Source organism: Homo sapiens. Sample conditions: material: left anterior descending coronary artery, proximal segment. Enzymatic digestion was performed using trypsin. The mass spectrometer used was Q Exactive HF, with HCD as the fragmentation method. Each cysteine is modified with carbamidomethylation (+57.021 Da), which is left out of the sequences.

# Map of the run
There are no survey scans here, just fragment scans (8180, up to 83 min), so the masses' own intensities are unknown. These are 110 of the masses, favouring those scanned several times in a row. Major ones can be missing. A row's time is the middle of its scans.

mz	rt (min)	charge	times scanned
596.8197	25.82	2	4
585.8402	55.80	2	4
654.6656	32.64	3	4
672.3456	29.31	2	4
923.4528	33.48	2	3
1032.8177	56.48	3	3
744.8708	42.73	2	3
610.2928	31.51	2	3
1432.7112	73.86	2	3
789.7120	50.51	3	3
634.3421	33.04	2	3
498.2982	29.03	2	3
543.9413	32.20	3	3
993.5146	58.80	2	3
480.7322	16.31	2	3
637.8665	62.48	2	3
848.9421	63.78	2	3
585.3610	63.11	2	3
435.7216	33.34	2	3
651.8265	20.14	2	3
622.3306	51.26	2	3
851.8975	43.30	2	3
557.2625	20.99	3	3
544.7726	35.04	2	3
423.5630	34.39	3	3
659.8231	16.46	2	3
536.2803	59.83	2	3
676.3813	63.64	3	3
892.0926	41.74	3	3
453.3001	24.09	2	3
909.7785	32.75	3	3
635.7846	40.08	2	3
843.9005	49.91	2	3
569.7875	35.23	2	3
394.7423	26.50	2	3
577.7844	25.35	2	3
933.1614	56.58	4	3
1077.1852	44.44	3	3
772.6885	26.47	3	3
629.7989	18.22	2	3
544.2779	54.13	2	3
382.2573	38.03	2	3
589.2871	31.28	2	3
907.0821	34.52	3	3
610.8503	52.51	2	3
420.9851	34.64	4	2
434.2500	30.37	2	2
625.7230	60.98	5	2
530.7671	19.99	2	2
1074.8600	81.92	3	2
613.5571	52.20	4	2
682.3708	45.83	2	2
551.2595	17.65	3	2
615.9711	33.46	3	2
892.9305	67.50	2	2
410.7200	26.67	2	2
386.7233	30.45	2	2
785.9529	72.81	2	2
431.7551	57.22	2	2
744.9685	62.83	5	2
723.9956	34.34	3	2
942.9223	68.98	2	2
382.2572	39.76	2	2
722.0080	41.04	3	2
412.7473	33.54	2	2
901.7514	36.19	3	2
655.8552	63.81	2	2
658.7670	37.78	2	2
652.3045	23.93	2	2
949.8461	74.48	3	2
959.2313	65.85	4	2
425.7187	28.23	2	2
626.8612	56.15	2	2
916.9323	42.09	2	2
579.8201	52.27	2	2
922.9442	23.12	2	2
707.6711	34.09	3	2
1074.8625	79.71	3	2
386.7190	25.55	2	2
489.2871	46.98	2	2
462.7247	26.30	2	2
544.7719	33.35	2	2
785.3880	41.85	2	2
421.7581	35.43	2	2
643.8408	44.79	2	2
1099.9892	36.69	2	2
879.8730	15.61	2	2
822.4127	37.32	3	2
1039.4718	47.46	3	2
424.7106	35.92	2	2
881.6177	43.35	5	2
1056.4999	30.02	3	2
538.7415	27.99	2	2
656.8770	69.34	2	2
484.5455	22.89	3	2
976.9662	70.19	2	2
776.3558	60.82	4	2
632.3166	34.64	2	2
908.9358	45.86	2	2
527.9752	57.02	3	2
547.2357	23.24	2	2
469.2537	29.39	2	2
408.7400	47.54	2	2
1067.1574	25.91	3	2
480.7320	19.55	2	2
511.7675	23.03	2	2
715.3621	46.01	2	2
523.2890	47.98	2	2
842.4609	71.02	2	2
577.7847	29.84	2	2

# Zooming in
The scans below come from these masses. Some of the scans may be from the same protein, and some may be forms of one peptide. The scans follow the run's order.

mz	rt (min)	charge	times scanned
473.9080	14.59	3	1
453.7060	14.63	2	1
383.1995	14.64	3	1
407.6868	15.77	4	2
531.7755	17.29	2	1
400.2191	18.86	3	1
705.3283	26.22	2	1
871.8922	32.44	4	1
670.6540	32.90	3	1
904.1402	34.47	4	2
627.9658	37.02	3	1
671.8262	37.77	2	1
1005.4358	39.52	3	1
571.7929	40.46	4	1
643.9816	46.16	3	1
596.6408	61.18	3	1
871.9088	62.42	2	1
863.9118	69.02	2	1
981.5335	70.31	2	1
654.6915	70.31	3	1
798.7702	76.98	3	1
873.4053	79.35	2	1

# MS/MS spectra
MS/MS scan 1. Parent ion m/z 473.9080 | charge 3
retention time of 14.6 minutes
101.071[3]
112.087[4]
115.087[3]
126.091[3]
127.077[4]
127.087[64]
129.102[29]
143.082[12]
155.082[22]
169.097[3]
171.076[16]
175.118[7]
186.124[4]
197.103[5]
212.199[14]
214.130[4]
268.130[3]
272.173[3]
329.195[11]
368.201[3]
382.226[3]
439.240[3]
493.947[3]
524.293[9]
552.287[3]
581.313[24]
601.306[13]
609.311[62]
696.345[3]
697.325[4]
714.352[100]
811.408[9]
Ions assigned: [(175.118, "y_1 +R"), (609.311, "y_4 +YDR"), (171.076, "b_1 +(+42.01)-Q"), (268.130, "b_2 +P"), (811.408, "b_7"), (143.082, "a_1"), (101.071, "Imm-Q"), (112.087, "Imm-R-NH3")]
Proposed peptide: (+42.01)-QPASAKWYDRR
How sure: fairly high
Protein: Prostaglandin E synthase 3 (PTGES3, Q15185)

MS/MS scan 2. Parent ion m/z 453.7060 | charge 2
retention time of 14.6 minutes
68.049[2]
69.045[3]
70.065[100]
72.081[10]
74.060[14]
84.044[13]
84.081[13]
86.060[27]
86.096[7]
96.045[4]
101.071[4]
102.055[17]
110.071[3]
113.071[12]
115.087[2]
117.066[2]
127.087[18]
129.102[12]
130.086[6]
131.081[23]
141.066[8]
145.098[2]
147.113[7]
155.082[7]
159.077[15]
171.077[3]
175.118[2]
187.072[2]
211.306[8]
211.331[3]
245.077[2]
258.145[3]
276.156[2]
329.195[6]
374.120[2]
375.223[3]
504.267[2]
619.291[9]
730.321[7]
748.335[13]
Ions assigned: [(147.113, "y_1 +K"), (276.156, "y_2 +E"), (375.223, "y_3 +V"), (504.267, "y_4 +E"), (619.291, "y_5 +D"), (748.335, "y_6 +E"), (159.077, "b_2 +GT"), (129.102, "y_1-H2O"), (130.086, "y_1-NH3"), (258.145, "y_2-H2O"), (730.321, "y_6-H2O"), (141.066, "b_2-H2O"), (131.081, "a_2"), (374.120, "internal EDE"), (72.081, "Imm-V"), (74.060, "Imm-T"), (84.044, "Imm-E-H2O"), (84.081, "Imm-K-NH3"), (102.055, "Imm-E")]
Proposed peptide: GTEDEVEK
How sure: high
Protein: Tropomyosin beta chain (TPM2, P07951)

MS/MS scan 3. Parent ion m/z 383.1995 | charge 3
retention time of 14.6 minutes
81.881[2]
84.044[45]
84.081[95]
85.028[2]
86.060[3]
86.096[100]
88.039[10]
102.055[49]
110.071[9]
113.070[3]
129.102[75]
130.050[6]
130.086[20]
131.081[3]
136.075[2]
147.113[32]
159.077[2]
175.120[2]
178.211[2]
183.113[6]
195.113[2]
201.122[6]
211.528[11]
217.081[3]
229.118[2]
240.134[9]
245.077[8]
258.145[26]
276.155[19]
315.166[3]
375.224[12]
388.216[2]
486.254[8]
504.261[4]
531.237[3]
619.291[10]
Compared with scan 2, this peptide measures about 241.18 Da heavier. Recurring here: scan 2's y_1, y_2, y_3, y_4 and y_5.
Ions assigned: [(147.113, "y_1 +K"), (276.155, "y_2 +E"), (375.224, "y_3 +V"), (504.261, "y_4 +E"), (619.291, "y_5 +D"), (129.102, "y_1-H2O"), (130.086, "y_1-NH3"), (258.145, "y_2-H2O"), (486.254, "y_4-H2O"), (84.044, "Imm-E-H2O"), (84.081, "Imm-K-NH3"), (86.096, "Imm-L/I"), (88.039, "Imm-D"), (102.055, "Imm-E")]
Proposed peptide: LKGTEDEVEK
How sure: fairly high
Protein: Tropomyosin beta chain (TPM2, P07951)

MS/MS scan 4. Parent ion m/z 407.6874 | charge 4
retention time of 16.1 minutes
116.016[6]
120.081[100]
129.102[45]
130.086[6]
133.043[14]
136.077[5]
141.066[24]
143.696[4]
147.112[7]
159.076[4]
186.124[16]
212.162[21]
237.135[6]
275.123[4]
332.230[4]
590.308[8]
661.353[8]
Ions assigned: [(147.112, "y_1 +K"), (332.230, "y_3 +GK"), (590.308, "y_5 +EE"), (661.353, "y_6 +A"), (129.102, "y_1-H2O"), (130.086, "y_1-NH3"), (159.076, "a_2"), (186.124, "internal GK"), (120.081, "Imm-F"), (133.043, "Imm-C(cam)")]
Proposed peptide: ADDKETCFAEEGKK
How sure: fairly high
Protein: Albumin (ALB, P02768)

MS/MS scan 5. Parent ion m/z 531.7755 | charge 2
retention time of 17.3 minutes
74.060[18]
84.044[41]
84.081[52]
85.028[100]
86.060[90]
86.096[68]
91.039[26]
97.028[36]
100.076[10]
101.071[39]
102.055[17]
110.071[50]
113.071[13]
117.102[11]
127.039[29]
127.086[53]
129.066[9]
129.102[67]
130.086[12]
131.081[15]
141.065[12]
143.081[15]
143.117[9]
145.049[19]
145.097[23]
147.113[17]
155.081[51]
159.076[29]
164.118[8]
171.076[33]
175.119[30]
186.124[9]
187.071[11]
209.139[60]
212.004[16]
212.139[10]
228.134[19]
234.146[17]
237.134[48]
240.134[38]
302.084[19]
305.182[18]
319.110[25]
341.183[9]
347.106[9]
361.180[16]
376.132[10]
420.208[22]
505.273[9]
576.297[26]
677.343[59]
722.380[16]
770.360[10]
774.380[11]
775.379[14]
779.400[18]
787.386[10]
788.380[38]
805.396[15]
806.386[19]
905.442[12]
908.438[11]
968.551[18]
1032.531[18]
Ions assigned: [(147.113, "y_1 +K"), (234.146, "y_2 +S"), (305.182, "y_3 +A"), (420.208, "y_4 +D"), (576.297, "y_6 +GV"), (677.343, "y_7 +T"), (805.396, "y_8 +Q"), (159.076, "b_2 +GT"), (129.102, "y_1-H2O"), (130.086, "y_1-NH3"), (787.386, "y_8-H2O"), (788.380, "y_8-NH3"), (141.065, "b_2-H2O"), (240.134, "b_3-H2O"), (131.081, "a_2"), (74.060, "Imm-T"), (84.044, "Imm-Q-NH3"), (84.081, "Imm-K-NH3"), (101.071, "Imm-Q")]
Proposed peptide: GTVQTGVDASK
How sure: high
Protein: Perilipin-4 (PLIN4, Q96Q06)

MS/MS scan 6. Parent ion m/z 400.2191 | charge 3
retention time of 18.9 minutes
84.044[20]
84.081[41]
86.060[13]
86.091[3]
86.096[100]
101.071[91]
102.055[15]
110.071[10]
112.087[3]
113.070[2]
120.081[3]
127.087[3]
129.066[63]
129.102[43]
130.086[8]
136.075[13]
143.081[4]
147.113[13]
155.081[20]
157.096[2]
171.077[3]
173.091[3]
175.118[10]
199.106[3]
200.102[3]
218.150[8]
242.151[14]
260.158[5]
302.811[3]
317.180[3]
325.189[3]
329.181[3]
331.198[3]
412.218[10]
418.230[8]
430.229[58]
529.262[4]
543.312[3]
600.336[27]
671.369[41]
Ions assigned: [(147.113, "y_1 +K"), (218.150, "y_2 +A"), (129.102, "y_1-H2O"), (130.086, "y_1-NH3"), (101.071, "a_1"), (329.181, "internal EKA"), (412.218, "internal GPEK"), (84.044, "Imm-E-H2O"), (84.081, "Imm-K-NH3"), (86.096, "Imm-L/I"), (102.055, "Imm-E")]
Proposed peptide: QQLEAGPEKAK
How sure: low
Close rivals: TAERAARGGPGR - very low
More than one peptide fits the precursor and some of the fragments.
Protein: Ras-GEF domain-containing family member 1A (RASGEF1A, Q8N9B8), if the peptide is right

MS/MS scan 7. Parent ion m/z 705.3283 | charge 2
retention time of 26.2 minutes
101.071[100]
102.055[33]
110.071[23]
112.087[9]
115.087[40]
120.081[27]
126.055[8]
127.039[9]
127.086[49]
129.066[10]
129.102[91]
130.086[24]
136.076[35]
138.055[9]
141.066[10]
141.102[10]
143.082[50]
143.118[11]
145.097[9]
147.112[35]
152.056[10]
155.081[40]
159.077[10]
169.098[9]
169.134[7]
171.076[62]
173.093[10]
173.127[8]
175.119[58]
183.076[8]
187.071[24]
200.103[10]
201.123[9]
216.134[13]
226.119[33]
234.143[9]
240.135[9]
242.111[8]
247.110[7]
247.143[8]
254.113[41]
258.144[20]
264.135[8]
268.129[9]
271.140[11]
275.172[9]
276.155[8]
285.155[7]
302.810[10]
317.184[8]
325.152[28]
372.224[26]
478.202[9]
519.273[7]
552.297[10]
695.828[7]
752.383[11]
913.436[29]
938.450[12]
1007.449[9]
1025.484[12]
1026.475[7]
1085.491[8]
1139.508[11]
Ions assigned: [(147.112, "y_1 +K"), (276.155, "y_2 +E"), (552.297, "y_4 +YI"), (752.383, "y_6 +AE"), (938.450, "y_8 +GE"), (1025.484, "y_9 +S"), (1139.508, "y_10 +N"), (143.082, "b_2 +AA"), (271.140, "b_3 +Q"), (129.102, "y_1-H2O"), (130.086, "y_1-NH3"), (258.144, "y_2-H2O"), (254.113, "b_3-NH3"), (115.087, "a_2"), (101.071, "Imm-Q"), (102.055, "Imm-E"), (136.076, "Imm-Y")]
Proposed peptide: AAQNSGEAEYIEK
How sure: high
Protein: Laminin subunit beta-1 (LAMB1, P07942)

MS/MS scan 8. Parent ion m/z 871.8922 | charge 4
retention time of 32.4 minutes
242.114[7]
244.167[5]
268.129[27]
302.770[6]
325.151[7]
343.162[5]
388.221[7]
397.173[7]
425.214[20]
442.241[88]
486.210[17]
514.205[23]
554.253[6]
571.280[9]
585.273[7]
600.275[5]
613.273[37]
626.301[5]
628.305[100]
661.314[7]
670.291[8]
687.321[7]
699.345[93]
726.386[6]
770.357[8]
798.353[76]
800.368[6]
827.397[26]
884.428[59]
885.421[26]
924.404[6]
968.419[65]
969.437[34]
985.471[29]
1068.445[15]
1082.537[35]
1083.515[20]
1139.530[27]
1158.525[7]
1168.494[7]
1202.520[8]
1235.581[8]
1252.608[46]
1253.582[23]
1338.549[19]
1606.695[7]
Ions assigned: [(442.241, "y_4"), (571.280, "y_5 +E"), (628.305, "y_6 +G"), (699.345, "y_7 +A"), (827.397, "y_8 +Q"), (884.428, "y_9 +G"), (985.471, "y_10 +T"), (1082.537, "y_11 +P"), (1139.530, "y_12 +G"), (1252.608, "y_13 +P(+15.99)"), (514.205, "b_5"), (613.273, "b_6 +V"), (670.291, "b_7 +G"), (798.353, "b_8 +Q"), (968.419, "b_10 +P(+15.99)G"), (1068.445, "b_22^2"), (425.214, "y_4-NH3"), (554.253, "y_5-NH3"), (1235.581, "y_13-NH3"), (486.210, "a_5"), (770.357, "a_8"), (242.114, "internal QP(+15.99)"), (268.129, "internal P(+15.99)GP"), (325.151, "internal GPP(+15.99)G"), (397.173, "internal PP(+15.99)GE")]
Proposed peptide: GDFGHVGQP(+15.99)GPP(+15.99)GEDGERGAEGPP(+15.99)GPTGQAGEP(+15.99)GPR
How sure: very low
Protein: Collagen alpha-3(V) chain (COL5A3, P25940), if the peptide is right

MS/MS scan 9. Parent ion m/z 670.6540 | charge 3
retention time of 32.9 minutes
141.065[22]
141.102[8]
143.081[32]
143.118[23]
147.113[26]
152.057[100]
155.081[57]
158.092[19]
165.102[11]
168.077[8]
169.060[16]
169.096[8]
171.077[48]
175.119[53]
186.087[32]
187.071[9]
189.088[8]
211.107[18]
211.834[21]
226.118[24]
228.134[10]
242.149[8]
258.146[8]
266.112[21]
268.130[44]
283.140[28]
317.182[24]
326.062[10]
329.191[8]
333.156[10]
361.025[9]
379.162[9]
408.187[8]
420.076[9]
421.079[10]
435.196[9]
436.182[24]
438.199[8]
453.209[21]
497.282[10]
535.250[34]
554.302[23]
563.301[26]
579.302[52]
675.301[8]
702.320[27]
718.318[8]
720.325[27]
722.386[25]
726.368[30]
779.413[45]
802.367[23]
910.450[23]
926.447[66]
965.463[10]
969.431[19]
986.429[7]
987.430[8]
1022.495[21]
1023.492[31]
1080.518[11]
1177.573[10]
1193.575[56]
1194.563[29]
Ions assigned: [(175.119, "y_1 +R"), (579.302, "y_5"), (726.368, "y_6 +F"), (926.447, "y_8 +P(+15.99)S"), (1023.492, "y_9 +P"), (1080.518, "y_10 +G"), (1193.575, "y_11 +P(+15.99)"), (186.087, "b_2 +QG"), (283.140, "b_3 +P"), (453.209, "b_5 +P(+15.99)G"), (720.325, "b_8 +PP(+15.99)G"), (168.077, "b_2-H2O"), (169.060, "b_2-NH3"), (266.112, "b_3-NH3"), (379.162, "b_4-NH3"), (435.196, "b_5-H2O"), (436.182, "b_5-NH3"), (702.320, "b_8-H2O"), (969.431, "b_11-H2O"), (158.092, "a_2"), (268.130, "internal GPP(+15.99)"), (438.199, "internal P(+15.99)GPP(+15.99)G"), (535.250, "internal PP(+15.99)GPP(+15.99)G")]
Proposed peptide: QGPP(+15.99)GPP(+15.99)GPP(+15.99)GPP(+15.99)SFP(+15.99)GPHR
How sure: medium
Protein: Collagen alpha-1(XVIII) chain (COL18A1, P39060), if the peptide is right

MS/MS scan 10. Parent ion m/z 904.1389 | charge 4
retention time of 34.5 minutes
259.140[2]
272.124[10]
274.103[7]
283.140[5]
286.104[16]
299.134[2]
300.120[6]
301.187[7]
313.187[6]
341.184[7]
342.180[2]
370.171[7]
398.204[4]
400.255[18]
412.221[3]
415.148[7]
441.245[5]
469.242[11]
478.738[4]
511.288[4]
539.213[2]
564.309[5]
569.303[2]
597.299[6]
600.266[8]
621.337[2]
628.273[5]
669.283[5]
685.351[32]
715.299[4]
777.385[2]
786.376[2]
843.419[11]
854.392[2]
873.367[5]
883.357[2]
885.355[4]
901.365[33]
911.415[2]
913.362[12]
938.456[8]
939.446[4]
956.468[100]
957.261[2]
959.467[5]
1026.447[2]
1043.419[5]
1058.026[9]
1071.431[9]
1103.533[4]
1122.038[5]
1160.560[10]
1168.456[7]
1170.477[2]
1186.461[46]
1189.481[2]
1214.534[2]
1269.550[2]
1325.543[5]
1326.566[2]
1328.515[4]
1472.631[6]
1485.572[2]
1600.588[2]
Ions assigned: [(301.187, "y_3 +GPK"), (400.255, "y_4 +V"), (685.351, "y_7 +P(+15.99)GD"), (843.419, "y_9 +GT"), (956.468, "y_10 +P(+15.99)"), (478.738, "y_10^2"), (1103.533, "y_11 +F"), (1160.560, "y_12 +G"), (274.103, "b_3 +DGT"), (715.299, "b_7"), (901.365, "b_9 +GE"), (1071.431, "b_11 +P(+15.99)G"), (1186.461, "b_12 +D"), (1485.572, "b_15 +P(+15.99)GE"), (1600.588, "b_16 +D"), (938.456, "y_10-H2O"), (939.446, "y_10-NH3"), (883.357, "b_9-H2O"), (1168.456, "b_12-H2O"), (873.367, "a_9"), (272.124, "internal GTP(+15.99)"), (283.140, "internal GPQ"), (286.104, "internal P(+15.99)GD"), (300.120, "internal GEP(+15.99)"), (415.148, "internal DGEP(+15.99)"), (600.266, "internal P(+15.99)GEDGK")]
Proposed peptide: DGTP(+15.99)GRDGEP(+15.99)GDP(+15.99)GEDGKP(+15.99)GDTGPQGFP(+15.99)GTP(+15.99)GDVGPK
How sure: very low
Protein: Collagen alpha-1(XVIII) chain (COL18A1, P39060), if the peptide is right

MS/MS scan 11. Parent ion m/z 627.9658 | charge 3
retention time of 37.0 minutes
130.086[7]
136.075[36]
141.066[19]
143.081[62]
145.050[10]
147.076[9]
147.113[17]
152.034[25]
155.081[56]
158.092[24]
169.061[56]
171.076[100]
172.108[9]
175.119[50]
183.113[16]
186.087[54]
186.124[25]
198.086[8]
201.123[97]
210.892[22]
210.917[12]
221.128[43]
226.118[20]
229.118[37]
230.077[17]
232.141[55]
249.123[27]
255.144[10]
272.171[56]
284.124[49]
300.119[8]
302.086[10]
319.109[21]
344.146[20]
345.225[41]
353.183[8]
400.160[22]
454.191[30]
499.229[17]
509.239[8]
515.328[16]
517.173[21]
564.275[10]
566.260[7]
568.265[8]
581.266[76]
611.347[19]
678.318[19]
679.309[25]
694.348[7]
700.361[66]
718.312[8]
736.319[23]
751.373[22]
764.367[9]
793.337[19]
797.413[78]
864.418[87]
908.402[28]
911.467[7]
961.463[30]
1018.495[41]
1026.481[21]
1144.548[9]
Ions assigned: [(175.119, "y_1 +R"), (232.141, "y_2 +G"), (581.266, "y_5 +GYE"), (694.348, "y_6 +I"), (751.373, "y_7 +G"), (864.418, "y_8 +P(+15.99)"), (961.463, "y_9 +P"), (1018.495, "y_10 +G"), (186.087, "b_2 +GQ"), (566.260, "b_6"), (736.319, "b_8 +GP(+15.99)"), (169.061, "b_2-NH3"), (718.312, "b_8-H2O"), (158.092, "a_2"), (284.124, "internal P(+15.99)GP(+15.99)"), (136.075, "Imm-Y")]
Proposed peptide: GQP(+15.99)GPP(+15.99)GP(+15.99)QGPP(+15.99)GIGYEGR
How sure: very low
Close rivals: GQP(+15.99)GP(+15.99)P(+15.99)GPQGPP(+15.99)GIGYEGR - very low
The doubt is over which residue is modified.
Protein: Collagen alpha-1(XVIII) chain (COL18A1, P39060), if the peptide is right

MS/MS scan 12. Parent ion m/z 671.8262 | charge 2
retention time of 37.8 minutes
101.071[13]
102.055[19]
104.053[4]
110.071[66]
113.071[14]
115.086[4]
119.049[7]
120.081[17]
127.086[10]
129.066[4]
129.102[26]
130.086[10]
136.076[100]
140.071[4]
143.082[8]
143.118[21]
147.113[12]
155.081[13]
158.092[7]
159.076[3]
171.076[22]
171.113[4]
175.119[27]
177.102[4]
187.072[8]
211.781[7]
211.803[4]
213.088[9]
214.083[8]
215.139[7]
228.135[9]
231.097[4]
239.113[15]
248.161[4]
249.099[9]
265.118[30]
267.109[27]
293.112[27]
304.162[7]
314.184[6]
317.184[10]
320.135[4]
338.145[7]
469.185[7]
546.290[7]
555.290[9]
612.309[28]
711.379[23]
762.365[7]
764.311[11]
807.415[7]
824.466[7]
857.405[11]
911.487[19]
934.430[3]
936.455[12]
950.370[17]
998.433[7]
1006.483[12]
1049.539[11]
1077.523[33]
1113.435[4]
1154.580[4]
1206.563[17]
Ions assigned: [(175.119, "y_1 +R"), (555.290, "y_5"), (612.309, "y_6 +G"), (711.379, "y_7 +V"), (824.466, "y_8 +I"), (911.487, "y_9 +S"), (1154.580, "y_12 +DGA"), (158.092, "y_1-NH3"), (104.053, "Imm-M")]
Proposed peptide: GMDGASIVGPP(+15.99)GP(+15.99)R
How sure: very low
Close rivals: GMDGASIVGP(+15.99)P(+15.99)GPR - very low
The doubt is over which residue is modified.
Protein: Collagen alpha-1(XV) chain (COL15A1, P39059), if the peptide is right

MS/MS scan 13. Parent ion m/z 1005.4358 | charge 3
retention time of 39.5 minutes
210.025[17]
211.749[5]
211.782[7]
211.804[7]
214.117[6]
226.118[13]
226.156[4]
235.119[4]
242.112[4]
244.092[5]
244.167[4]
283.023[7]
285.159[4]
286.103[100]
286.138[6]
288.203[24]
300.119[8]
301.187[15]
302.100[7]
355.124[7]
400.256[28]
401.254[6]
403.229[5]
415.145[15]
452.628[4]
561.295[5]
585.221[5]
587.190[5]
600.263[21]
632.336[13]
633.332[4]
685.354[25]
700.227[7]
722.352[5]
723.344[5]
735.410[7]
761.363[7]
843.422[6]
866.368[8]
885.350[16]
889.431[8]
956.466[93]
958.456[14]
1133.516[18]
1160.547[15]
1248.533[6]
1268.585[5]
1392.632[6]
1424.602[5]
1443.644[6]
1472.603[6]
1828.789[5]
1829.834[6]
Ions assigned: [(244.167, "y_2 +PK"), (301.187, "y_3 +G"), (400.256, "y_4 +V"), (685.354, "y_7 +P(+15.99)GD"), (843.422, "y_9 +GT"), (956.466, "y_10 +P(+15.99)"), (1160.547, "y_12 +GF"), (302.100, "b_3 +DGE"), (415.145, "b_4 +P(+15.99)"), (587.190, "b_6 +GD"), (226.156, "y_2-H2O"), (585.221, "b_12-NH3^2"), (286.103, "internal P(+15.99)GD"), (300.119, "internal GEP(+15.99)"), (600.263, "internal P(+15.99)GEDGK")]
Proposed peptide: DGEP(+15.99)GDP(+15.99)GEDGKP(+15.99)GDTGPQGFP(+15.99)GTP(+15.99)GDVGPK
How sure: very low
Protein: Collagen alpha-1(XVIII) chain (COL18A1, P39060), if the peptide is right

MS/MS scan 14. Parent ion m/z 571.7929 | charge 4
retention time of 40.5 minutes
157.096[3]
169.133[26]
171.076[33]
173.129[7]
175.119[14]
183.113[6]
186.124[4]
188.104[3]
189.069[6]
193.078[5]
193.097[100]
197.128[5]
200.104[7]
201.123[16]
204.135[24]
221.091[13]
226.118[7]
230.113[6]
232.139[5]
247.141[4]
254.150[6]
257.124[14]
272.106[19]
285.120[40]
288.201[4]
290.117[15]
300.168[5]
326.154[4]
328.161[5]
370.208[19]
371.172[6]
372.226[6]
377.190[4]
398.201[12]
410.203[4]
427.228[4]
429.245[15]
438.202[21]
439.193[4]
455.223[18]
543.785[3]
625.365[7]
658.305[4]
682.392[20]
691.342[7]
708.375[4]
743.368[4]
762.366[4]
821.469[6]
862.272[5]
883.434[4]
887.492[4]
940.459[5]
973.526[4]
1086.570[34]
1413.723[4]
Ions assigned: [(175.119, "y_1 +R"), (257.124, "b_2 +QQ")]
Proposed peptide: QQQTVFIHPNSSLFEQQPR
How sure: low
Protein: Pre-mRNA-splicing factor ATP-dependent RNA helicase DHX16 (DHX16, O60231), if the peptide is right

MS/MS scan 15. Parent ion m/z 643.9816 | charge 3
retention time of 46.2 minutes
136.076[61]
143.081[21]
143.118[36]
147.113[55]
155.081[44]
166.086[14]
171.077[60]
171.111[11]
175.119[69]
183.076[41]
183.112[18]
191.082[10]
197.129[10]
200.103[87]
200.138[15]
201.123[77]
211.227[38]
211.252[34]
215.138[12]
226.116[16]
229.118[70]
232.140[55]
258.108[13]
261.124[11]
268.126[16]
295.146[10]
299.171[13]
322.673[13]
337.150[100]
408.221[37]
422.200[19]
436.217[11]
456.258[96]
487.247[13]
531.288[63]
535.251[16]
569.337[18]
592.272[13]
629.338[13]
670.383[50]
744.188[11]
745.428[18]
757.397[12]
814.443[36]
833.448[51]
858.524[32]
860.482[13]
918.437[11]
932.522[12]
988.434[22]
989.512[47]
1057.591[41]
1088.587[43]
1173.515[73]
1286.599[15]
Ions assigned: [(175.119, "y_1 +R"), (232.140, "y_2 +G"), (531.288, "y_5 +GLE"), (322.673, "y_6^2 +P(+15.99)"), (814.443, "y_8 +GL"), (155.081, "b_2 +GP"), (268.126, "b_3 +P(+15.99)"), (422.200, "b_5 +GP"), (535.251, "b_6 +P(+15.99)"), (592.272, "b_7 +G"), (988.434, "b_11"), (1173.515, "b_13 +QG"), (1286.599, "b_14 +L"), (456.258, "y_4-H2O"), (299.171, "internal QGL")]
Proposed peptide: GPP(+15.99)GPP(+15.99)GPP(+15.99)GEQGLP(+15.99)GLEGR
How sure: low
Protein: Collagen alpha-3(V) chain (COL5A3, P25940), if the peptide is right

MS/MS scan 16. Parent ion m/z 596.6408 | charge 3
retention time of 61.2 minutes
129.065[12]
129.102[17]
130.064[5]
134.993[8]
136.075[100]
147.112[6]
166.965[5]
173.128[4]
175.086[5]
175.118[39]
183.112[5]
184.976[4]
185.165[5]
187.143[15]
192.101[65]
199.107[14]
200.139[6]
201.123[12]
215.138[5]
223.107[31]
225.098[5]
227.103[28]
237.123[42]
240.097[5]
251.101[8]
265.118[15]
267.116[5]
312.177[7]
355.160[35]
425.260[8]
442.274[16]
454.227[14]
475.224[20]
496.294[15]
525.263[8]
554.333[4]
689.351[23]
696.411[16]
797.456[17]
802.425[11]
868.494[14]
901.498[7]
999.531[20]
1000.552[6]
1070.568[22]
Ions assigned: [(175.118, "y_1 +R"), (312.177, "y_2 +H"), (425.260, "y_3 +L"), (496.294, "y_4 +A"), (696.411, "y_6 +VT"), (797.456, "y_7 +T"), (868.494, "y_8 +A"), (999.531, "y_9 +M"), (1070.568, "y_10 +A"), (265.118, "b_2 +YT"), (237.123, "a_2"), (173.128, "internal TV-CO"), (183.112, "internal TV-H2O"), (199.107, "internal TP"), (201.123, "internal TV"), (227.103, "internal PE"), (355.160, "internal PEQ"), (454.227, "internal PEQV"), (525.263, "internal PEQVA"), (136.075, "Imm-Y")]
Proposed peptide: YTPEQVAMATVTALHR
How sure: high
Protein: Fructose-bisphosphate aldolase B (ALDOB, P05062)

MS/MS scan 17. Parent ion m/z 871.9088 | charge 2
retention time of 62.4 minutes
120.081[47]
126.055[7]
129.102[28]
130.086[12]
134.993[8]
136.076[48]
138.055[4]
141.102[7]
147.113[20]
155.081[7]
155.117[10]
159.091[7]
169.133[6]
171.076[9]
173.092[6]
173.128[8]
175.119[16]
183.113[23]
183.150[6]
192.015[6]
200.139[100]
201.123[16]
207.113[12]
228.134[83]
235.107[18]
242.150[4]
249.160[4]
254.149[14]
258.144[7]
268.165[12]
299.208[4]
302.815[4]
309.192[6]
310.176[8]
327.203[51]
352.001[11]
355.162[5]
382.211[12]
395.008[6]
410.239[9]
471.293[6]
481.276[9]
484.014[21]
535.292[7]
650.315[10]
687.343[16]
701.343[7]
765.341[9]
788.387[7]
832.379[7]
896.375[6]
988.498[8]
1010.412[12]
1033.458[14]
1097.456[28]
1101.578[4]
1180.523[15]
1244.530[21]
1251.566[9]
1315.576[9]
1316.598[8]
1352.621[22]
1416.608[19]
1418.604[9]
Ions assigned: [(147.113, "y_1 +K"), (535.292, "y_4 +M(+15.99)LQ"), (650.315, "y_5 +D"), (765.341, "y_6 +D"), (896.375, "y_7 +M"), (1010.412, "y_8 +N"), (1097.456, "y_9 +S"), (1244.530, "y_10 +F"), (1315.576, "y_11 +A"), (1416.608, "y_12 +T"), (228.134, "b_2 +NL"), (327.203, "b_3 +V"), (129.102, "y_1-H2O"), (130.086, "y_1-NH3"), (258.144, "y_2-NH3"), (471.293, "y_4-CH4SO"), (701.343, "y_6-CH4SO"), (1033.458, "y_9-CH4SO"), (1180.523, "y_10-CH4SO"), (1251.566, "y_11-CH4SO"), (1352.621, "y_12-CH4SO"), (309.192, "b_3-H2O"), (310.176, "b_3-NH3"), (410.239, "b_4-H2O"), (481.276, "b_5-H2O"), (200.139, "a_2"), (299.208, "a_3"), (155.081, "internal TA-H2O"), (173.092, "internal TA"), (173.128, "internal VT-CO"), (183.113, "internal VT-H2O"), (201.123, "internal VT"), (207.113, "internal FS-CO"), (235.107, "internal FS"), (242.150, "internal LQ"), (120.081, "Imm-F")]
Proposed peptide: NLVTAFSNMDDM(+15.99)LQK
How sure: high
Protein: Collagen alpha-1(XV) chain (COL15A1, P39059)

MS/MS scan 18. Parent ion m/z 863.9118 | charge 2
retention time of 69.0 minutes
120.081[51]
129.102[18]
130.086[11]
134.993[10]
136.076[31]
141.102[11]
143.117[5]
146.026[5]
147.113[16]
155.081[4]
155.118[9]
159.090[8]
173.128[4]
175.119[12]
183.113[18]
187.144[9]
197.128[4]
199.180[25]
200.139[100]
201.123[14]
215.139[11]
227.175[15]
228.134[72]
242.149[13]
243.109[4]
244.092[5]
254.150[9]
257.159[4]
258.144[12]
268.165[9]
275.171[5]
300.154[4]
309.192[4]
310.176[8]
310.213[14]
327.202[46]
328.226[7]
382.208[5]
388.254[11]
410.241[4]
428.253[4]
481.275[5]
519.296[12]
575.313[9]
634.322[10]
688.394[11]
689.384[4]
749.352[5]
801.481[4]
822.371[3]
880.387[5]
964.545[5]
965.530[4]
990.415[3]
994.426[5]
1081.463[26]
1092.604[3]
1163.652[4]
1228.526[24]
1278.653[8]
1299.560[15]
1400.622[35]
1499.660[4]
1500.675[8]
Against scan 17, the neutral mass is about 15.99 Da lighter. Shared peaks include that scan's b_2, b_3 and y_1. Moved by the same mass: that scan's y_4 to 519.296, y_5 to 634.322, y_6 to 749.352, y_7 to 880.387, y_8 to 994.426.
Ions assigned: [(147.113, "y_1 +K"), (275.171, "y_2 +Q"), (388.254, "y_3 +L"), (519.296, "y_4 +M"), (634.322, "y_5 +D"), (749.352, "y_6 +D"), (880.387, "y_7 +M"), (994.426, "y_8 +N"), (1081.463, "y_9 +S"), (1228.526, "y_10 +F"), (1299.560, "y_11 +A"), (1400.622, "y_12 +T"), (1499.660, "y_13 +V"), (228.134, "b_2 +NL"), (327.202, "b_3 +V"), (428.253, "b_4 +T"), (129.102, "y_1-H2O"), (130.086, "y_1-NH3"), (257.159, "y_2-H2O"), (258.144, "y_2-NH3"), (309.192, "b_3-H2O"), (310.176, "b_3-NH3"), (410.241, "b_4-H2O"), (481.275, "b_5-H2O"), (200.139, "a_2"), (173.128, "internal VT-CO"), (183.113, "internal VT-H2O"), (201.123, "internal VT"), (242.149, "internal LQ"), (120.081, "Imm-F")]
Proposed peptide: NLVTAFSNMDDMLQK
How sure: high
Protein: Collagen alpha-1(XV) chain (COL15A1, P39059)
Likely co-fragmented peptide: IITITGTQDQIQNAQYLLQNSVK, charge 3, m/z 863.80; its peaks: b_2 227.175, y_5 575.313, y_6 688.394, y_7 801.481, y_8 964.545, y_9 1092.604

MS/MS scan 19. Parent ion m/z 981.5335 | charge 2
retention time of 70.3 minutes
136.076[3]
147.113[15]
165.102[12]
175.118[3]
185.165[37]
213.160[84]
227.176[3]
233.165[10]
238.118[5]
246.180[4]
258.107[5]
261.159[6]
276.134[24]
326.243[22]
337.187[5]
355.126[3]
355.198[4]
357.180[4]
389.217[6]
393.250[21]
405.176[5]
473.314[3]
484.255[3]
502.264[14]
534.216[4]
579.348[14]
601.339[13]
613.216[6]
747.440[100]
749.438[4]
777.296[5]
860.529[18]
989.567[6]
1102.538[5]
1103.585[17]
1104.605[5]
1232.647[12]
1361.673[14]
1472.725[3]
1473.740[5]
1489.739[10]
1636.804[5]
Ions assigned: [(147.113, "y_1 +K"), (246.180, "y_2 +V"), (393.250, "y_3 +F"), (579.348, "y_5 +SV"), (747.440, "y_7 +PA"), (860.529, "y_8 +I"), (989.567, "y_9 +E"), (1232.647, "y_11 +EN"), (1489.739, "y_13 +QE"), (1636.804, "y_14 +F"), (213.160, "b_2 +VL"), (326.243, "b_3 +I"), (473.314, "b_4 +F"), (1102.538, "b_9"), (1472.725, "y_13-NH3"), (185.165, "a_2"), (227.176, "internal LI"), (233.165, "internal IF-CO"), (258.107, "internal QE"), (261.159, "internal IF"), (276.134, "internal FQ"), (355.198, "internal PASV"), (389.217, "internal IFQ"), (405.176, "internal FQE"), (502.264, "internal PASVF"), (534.216, "internal FQEE"), (1473.740, "y_13-NH3+i")]
Proposed peptide: VLIFQEENEIPASVFVK
How sure: high
Protein: Caveolae-associated protein 2 (CAVIN2, O95810)

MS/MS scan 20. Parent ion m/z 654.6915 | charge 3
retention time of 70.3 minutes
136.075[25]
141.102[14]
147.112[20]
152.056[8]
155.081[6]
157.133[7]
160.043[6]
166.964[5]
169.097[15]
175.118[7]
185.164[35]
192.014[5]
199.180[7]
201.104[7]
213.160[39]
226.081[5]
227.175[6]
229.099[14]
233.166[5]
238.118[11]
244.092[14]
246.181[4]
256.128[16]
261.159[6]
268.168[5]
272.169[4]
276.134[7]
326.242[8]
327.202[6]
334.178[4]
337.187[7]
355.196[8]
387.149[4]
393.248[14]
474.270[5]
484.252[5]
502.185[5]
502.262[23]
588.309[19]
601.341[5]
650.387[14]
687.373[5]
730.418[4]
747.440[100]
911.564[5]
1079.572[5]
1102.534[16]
The same neutral mass as scan 19, at another charge and at about the same time. Recurring here: scan 19's b_2, b_3, b_9, y_1, y_2, y_3 and y_7.
Ions assigned: [(147.112, "y_1 +K"), (246.181, "y_2 +V"), (393.248, "y_3 +F"), (650.387, "y_6 +ASV"), (747.440, "y_7 +P"), (213.160, "b_2 +VL"), (326.242, "b_3 +I"), (730.418, "b_6 +FQE"), (1102.534, "b_9 +ENE"), (185.164, "a_2"), (141.102, "internal PA-CO"), (169.097, "internal PA"), (199.180, "internal LI-CO"), (226.081, "internal EN-H2O"), (227.175, "internal LI"), (233.166, "internal IF-CO"), (238.118, "internal PAS-H2O"), (244.092, "internal EN"), (256.128, "internal PAS"), (261.159, "internal IF"), (276.134, "internal FQ"), (334.178, "internal SVF"), (355.196, "internal PASV"), (387.149, "internal QEE"), (502.262, "internal PASVF")]
Proposed peptide: VLIFQEENEIPASVFVK
How sure: high
Protein: Caveolae-associated protein 2 (CAVIN2, O95810)

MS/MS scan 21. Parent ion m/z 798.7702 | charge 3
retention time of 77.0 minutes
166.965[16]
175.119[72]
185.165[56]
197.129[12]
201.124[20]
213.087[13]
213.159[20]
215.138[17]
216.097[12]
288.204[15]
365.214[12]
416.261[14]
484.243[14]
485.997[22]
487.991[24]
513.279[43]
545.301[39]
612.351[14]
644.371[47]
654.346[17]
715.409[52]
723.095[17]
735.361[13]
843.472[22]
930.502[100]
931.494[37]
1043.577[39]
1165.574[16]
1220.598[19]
Ions assigned: [(175.119, "y_1 +R"), (288.204, "y_2 +L"), (416.261, "y_3 +Q"), (545.301, "y_4 +E"), (644.371, "y_5 +V"), (715.409, "y_6 +A"), (843.472, "y_7 +Q"), (930.502, "y_8 +S"), (1043.577, "y_9 +L"), (213.159, "b_2 +VL"), (654.346, "b_7"), (1220.598, "b_13-H2O"), (185.165, "a_2"), (197.129, "internal PV"), (201.124, "internal LS"), (215.138, "internal TL"), (216.097, "internal SQ"), (484.243, "internal PVSAE")]
Proposed peptide: VLGSEPAPVSAETLLSQAVEQLR
How sure: high
Protein: Pleckstrin homology domain-containing family O member 2 (PLEKHO2, Q8TD55)

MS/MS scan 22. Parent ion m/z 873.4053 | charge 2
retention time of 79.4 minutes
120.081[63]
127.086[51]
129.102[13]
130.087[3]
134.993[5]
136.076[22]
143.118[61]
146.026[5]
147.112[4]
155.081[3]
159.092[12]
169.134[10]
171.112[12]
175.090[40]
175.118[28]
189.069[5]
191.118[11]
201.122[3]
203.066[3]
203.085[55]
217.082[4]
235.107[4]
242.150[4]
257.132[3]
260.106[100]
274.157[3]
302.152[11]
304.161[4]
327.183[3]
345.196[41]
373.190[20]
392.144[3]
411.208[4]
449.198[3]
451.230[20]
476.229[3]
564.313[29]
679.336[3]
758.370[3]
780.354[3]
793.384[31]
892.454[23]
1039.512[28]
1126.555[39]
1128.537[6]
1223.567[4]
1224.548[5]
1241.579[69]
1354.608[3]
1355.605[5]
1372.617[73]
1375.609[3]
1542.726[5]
Ions assigned: [(175.118, "y_1 +R"), (304.161, "y_2 +E"), (451.230, "y_3 +F"), (564.313, "y_4 +I"), (679.336, "y_5 +D"), (892.454, "y_7 +RG"), (1241.579, "y_10 +MSM"), (1223.567, "y_10-H2O"), (1224.548, "y_10-NH3"), (235.107, "a_2"), (120.081, "Imm-F")]
Proposed peptide: FDIEMSMRGDIFER
How sure: high
Protein: Neurolysin, mitochondrial (NLN, Q9BYT8)

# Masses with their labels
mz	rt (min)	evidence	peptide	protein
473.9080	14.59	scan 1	(+42.01)-QPASAKWYDRR	PTGES3
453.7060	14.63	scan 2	GTEDEVEK	TPM2
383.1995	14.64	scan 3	LKGTEDEVEK	TPM2
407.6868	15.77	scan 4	ADDKETCFAEEGKK	ALB
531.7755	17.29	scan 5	GTVQTGVDASK	PLIN4
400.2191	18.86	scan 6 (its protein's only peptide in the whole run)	QQLEAGPEKAK (only a guess)	RASGEF1A, if the peptide is right (rests on one peptide)
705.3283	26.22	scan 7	AAQNSGEAEYIEK	LAMB1
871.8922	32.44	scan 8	GDFGHVGQP(+15.99)GPP(+15.99)GEDGERGAEGPP(+15.99)GPTGQAGEP(+15.99)GPR (only a guess)	COL5A3, if the peptide is right
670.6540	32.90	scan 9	QGPP(+15.99)GPP(+15.99)GPP(+15.99)GPP(+15.99)SFP(+15.99)GPHR (uncertain)	COL18A1, if the peptide is right
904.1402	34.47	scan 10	DGTP(+15.99)GRDGEP(+15.99)GDP(+15.99)GEDGKP(+15.99)GDTGPQGFP(+15.99)GTP(+15.99)GDVGPK (only a guess)	COL18A1, if the peptide is right
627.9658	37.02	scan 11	GQP(+15.99)GPP(+15.99)GP(+15.99)QGPP(+15.99)GIGYEGR (only a guess)	COL18A1, if the peptide is right
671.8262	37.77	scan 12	GMDGASIVGPP(+15.99)GP(+15.99)R (only a guess)	COL15A1, if the peptide is right
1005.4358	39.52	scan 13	DGEP(+15.99)GDP(+15.99)GEDGKP(+15.99)GDTGPQGFP(+15.99)GTP(+15.99)GDVGPK (only a guess)	COL18A1, if the peptide is right
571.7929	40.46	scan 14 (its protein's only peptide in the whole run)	QQQTVFIHPNSSLFEQQPR (only a guess)	DHX16, if the peptide is right (rests on one peptide)
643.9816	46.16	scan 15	GPP(+15.99)GPP(+15.99)GPP(+15.99)GEQGLP(+15.99)GLEGR (uncertain)	COL5A3, if the peptide is right
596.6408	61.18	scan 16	YTPEQVAMATVTALHR	ALDOB
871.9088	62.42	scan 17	NLVTAFSNMDDM(+15.99)LQK	COL15A1
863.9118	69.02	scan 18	NLVTAFSNMDDMLQK	COL15A1
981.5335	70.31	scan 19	VLIFQEENEIPASVFVK	CAVIN2
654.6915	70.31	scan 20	VLIFQEENEIPASVFVK	CAVIN2
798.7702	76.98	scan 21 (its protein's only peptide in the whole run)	VLGSEPAPVSAETLLSQAVEQLR	PLEKHO2 (rests on one peptide)
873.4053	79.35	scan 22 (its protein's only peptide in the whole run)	FDIEMSMRGDIFER	NLN (rests on one peptide)

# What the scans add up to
- Scans 2 and 3: 2 peptides of Tropomyosin beta chain (TPM2, P07951). These scans cover residues 50-59 of its 284 residues.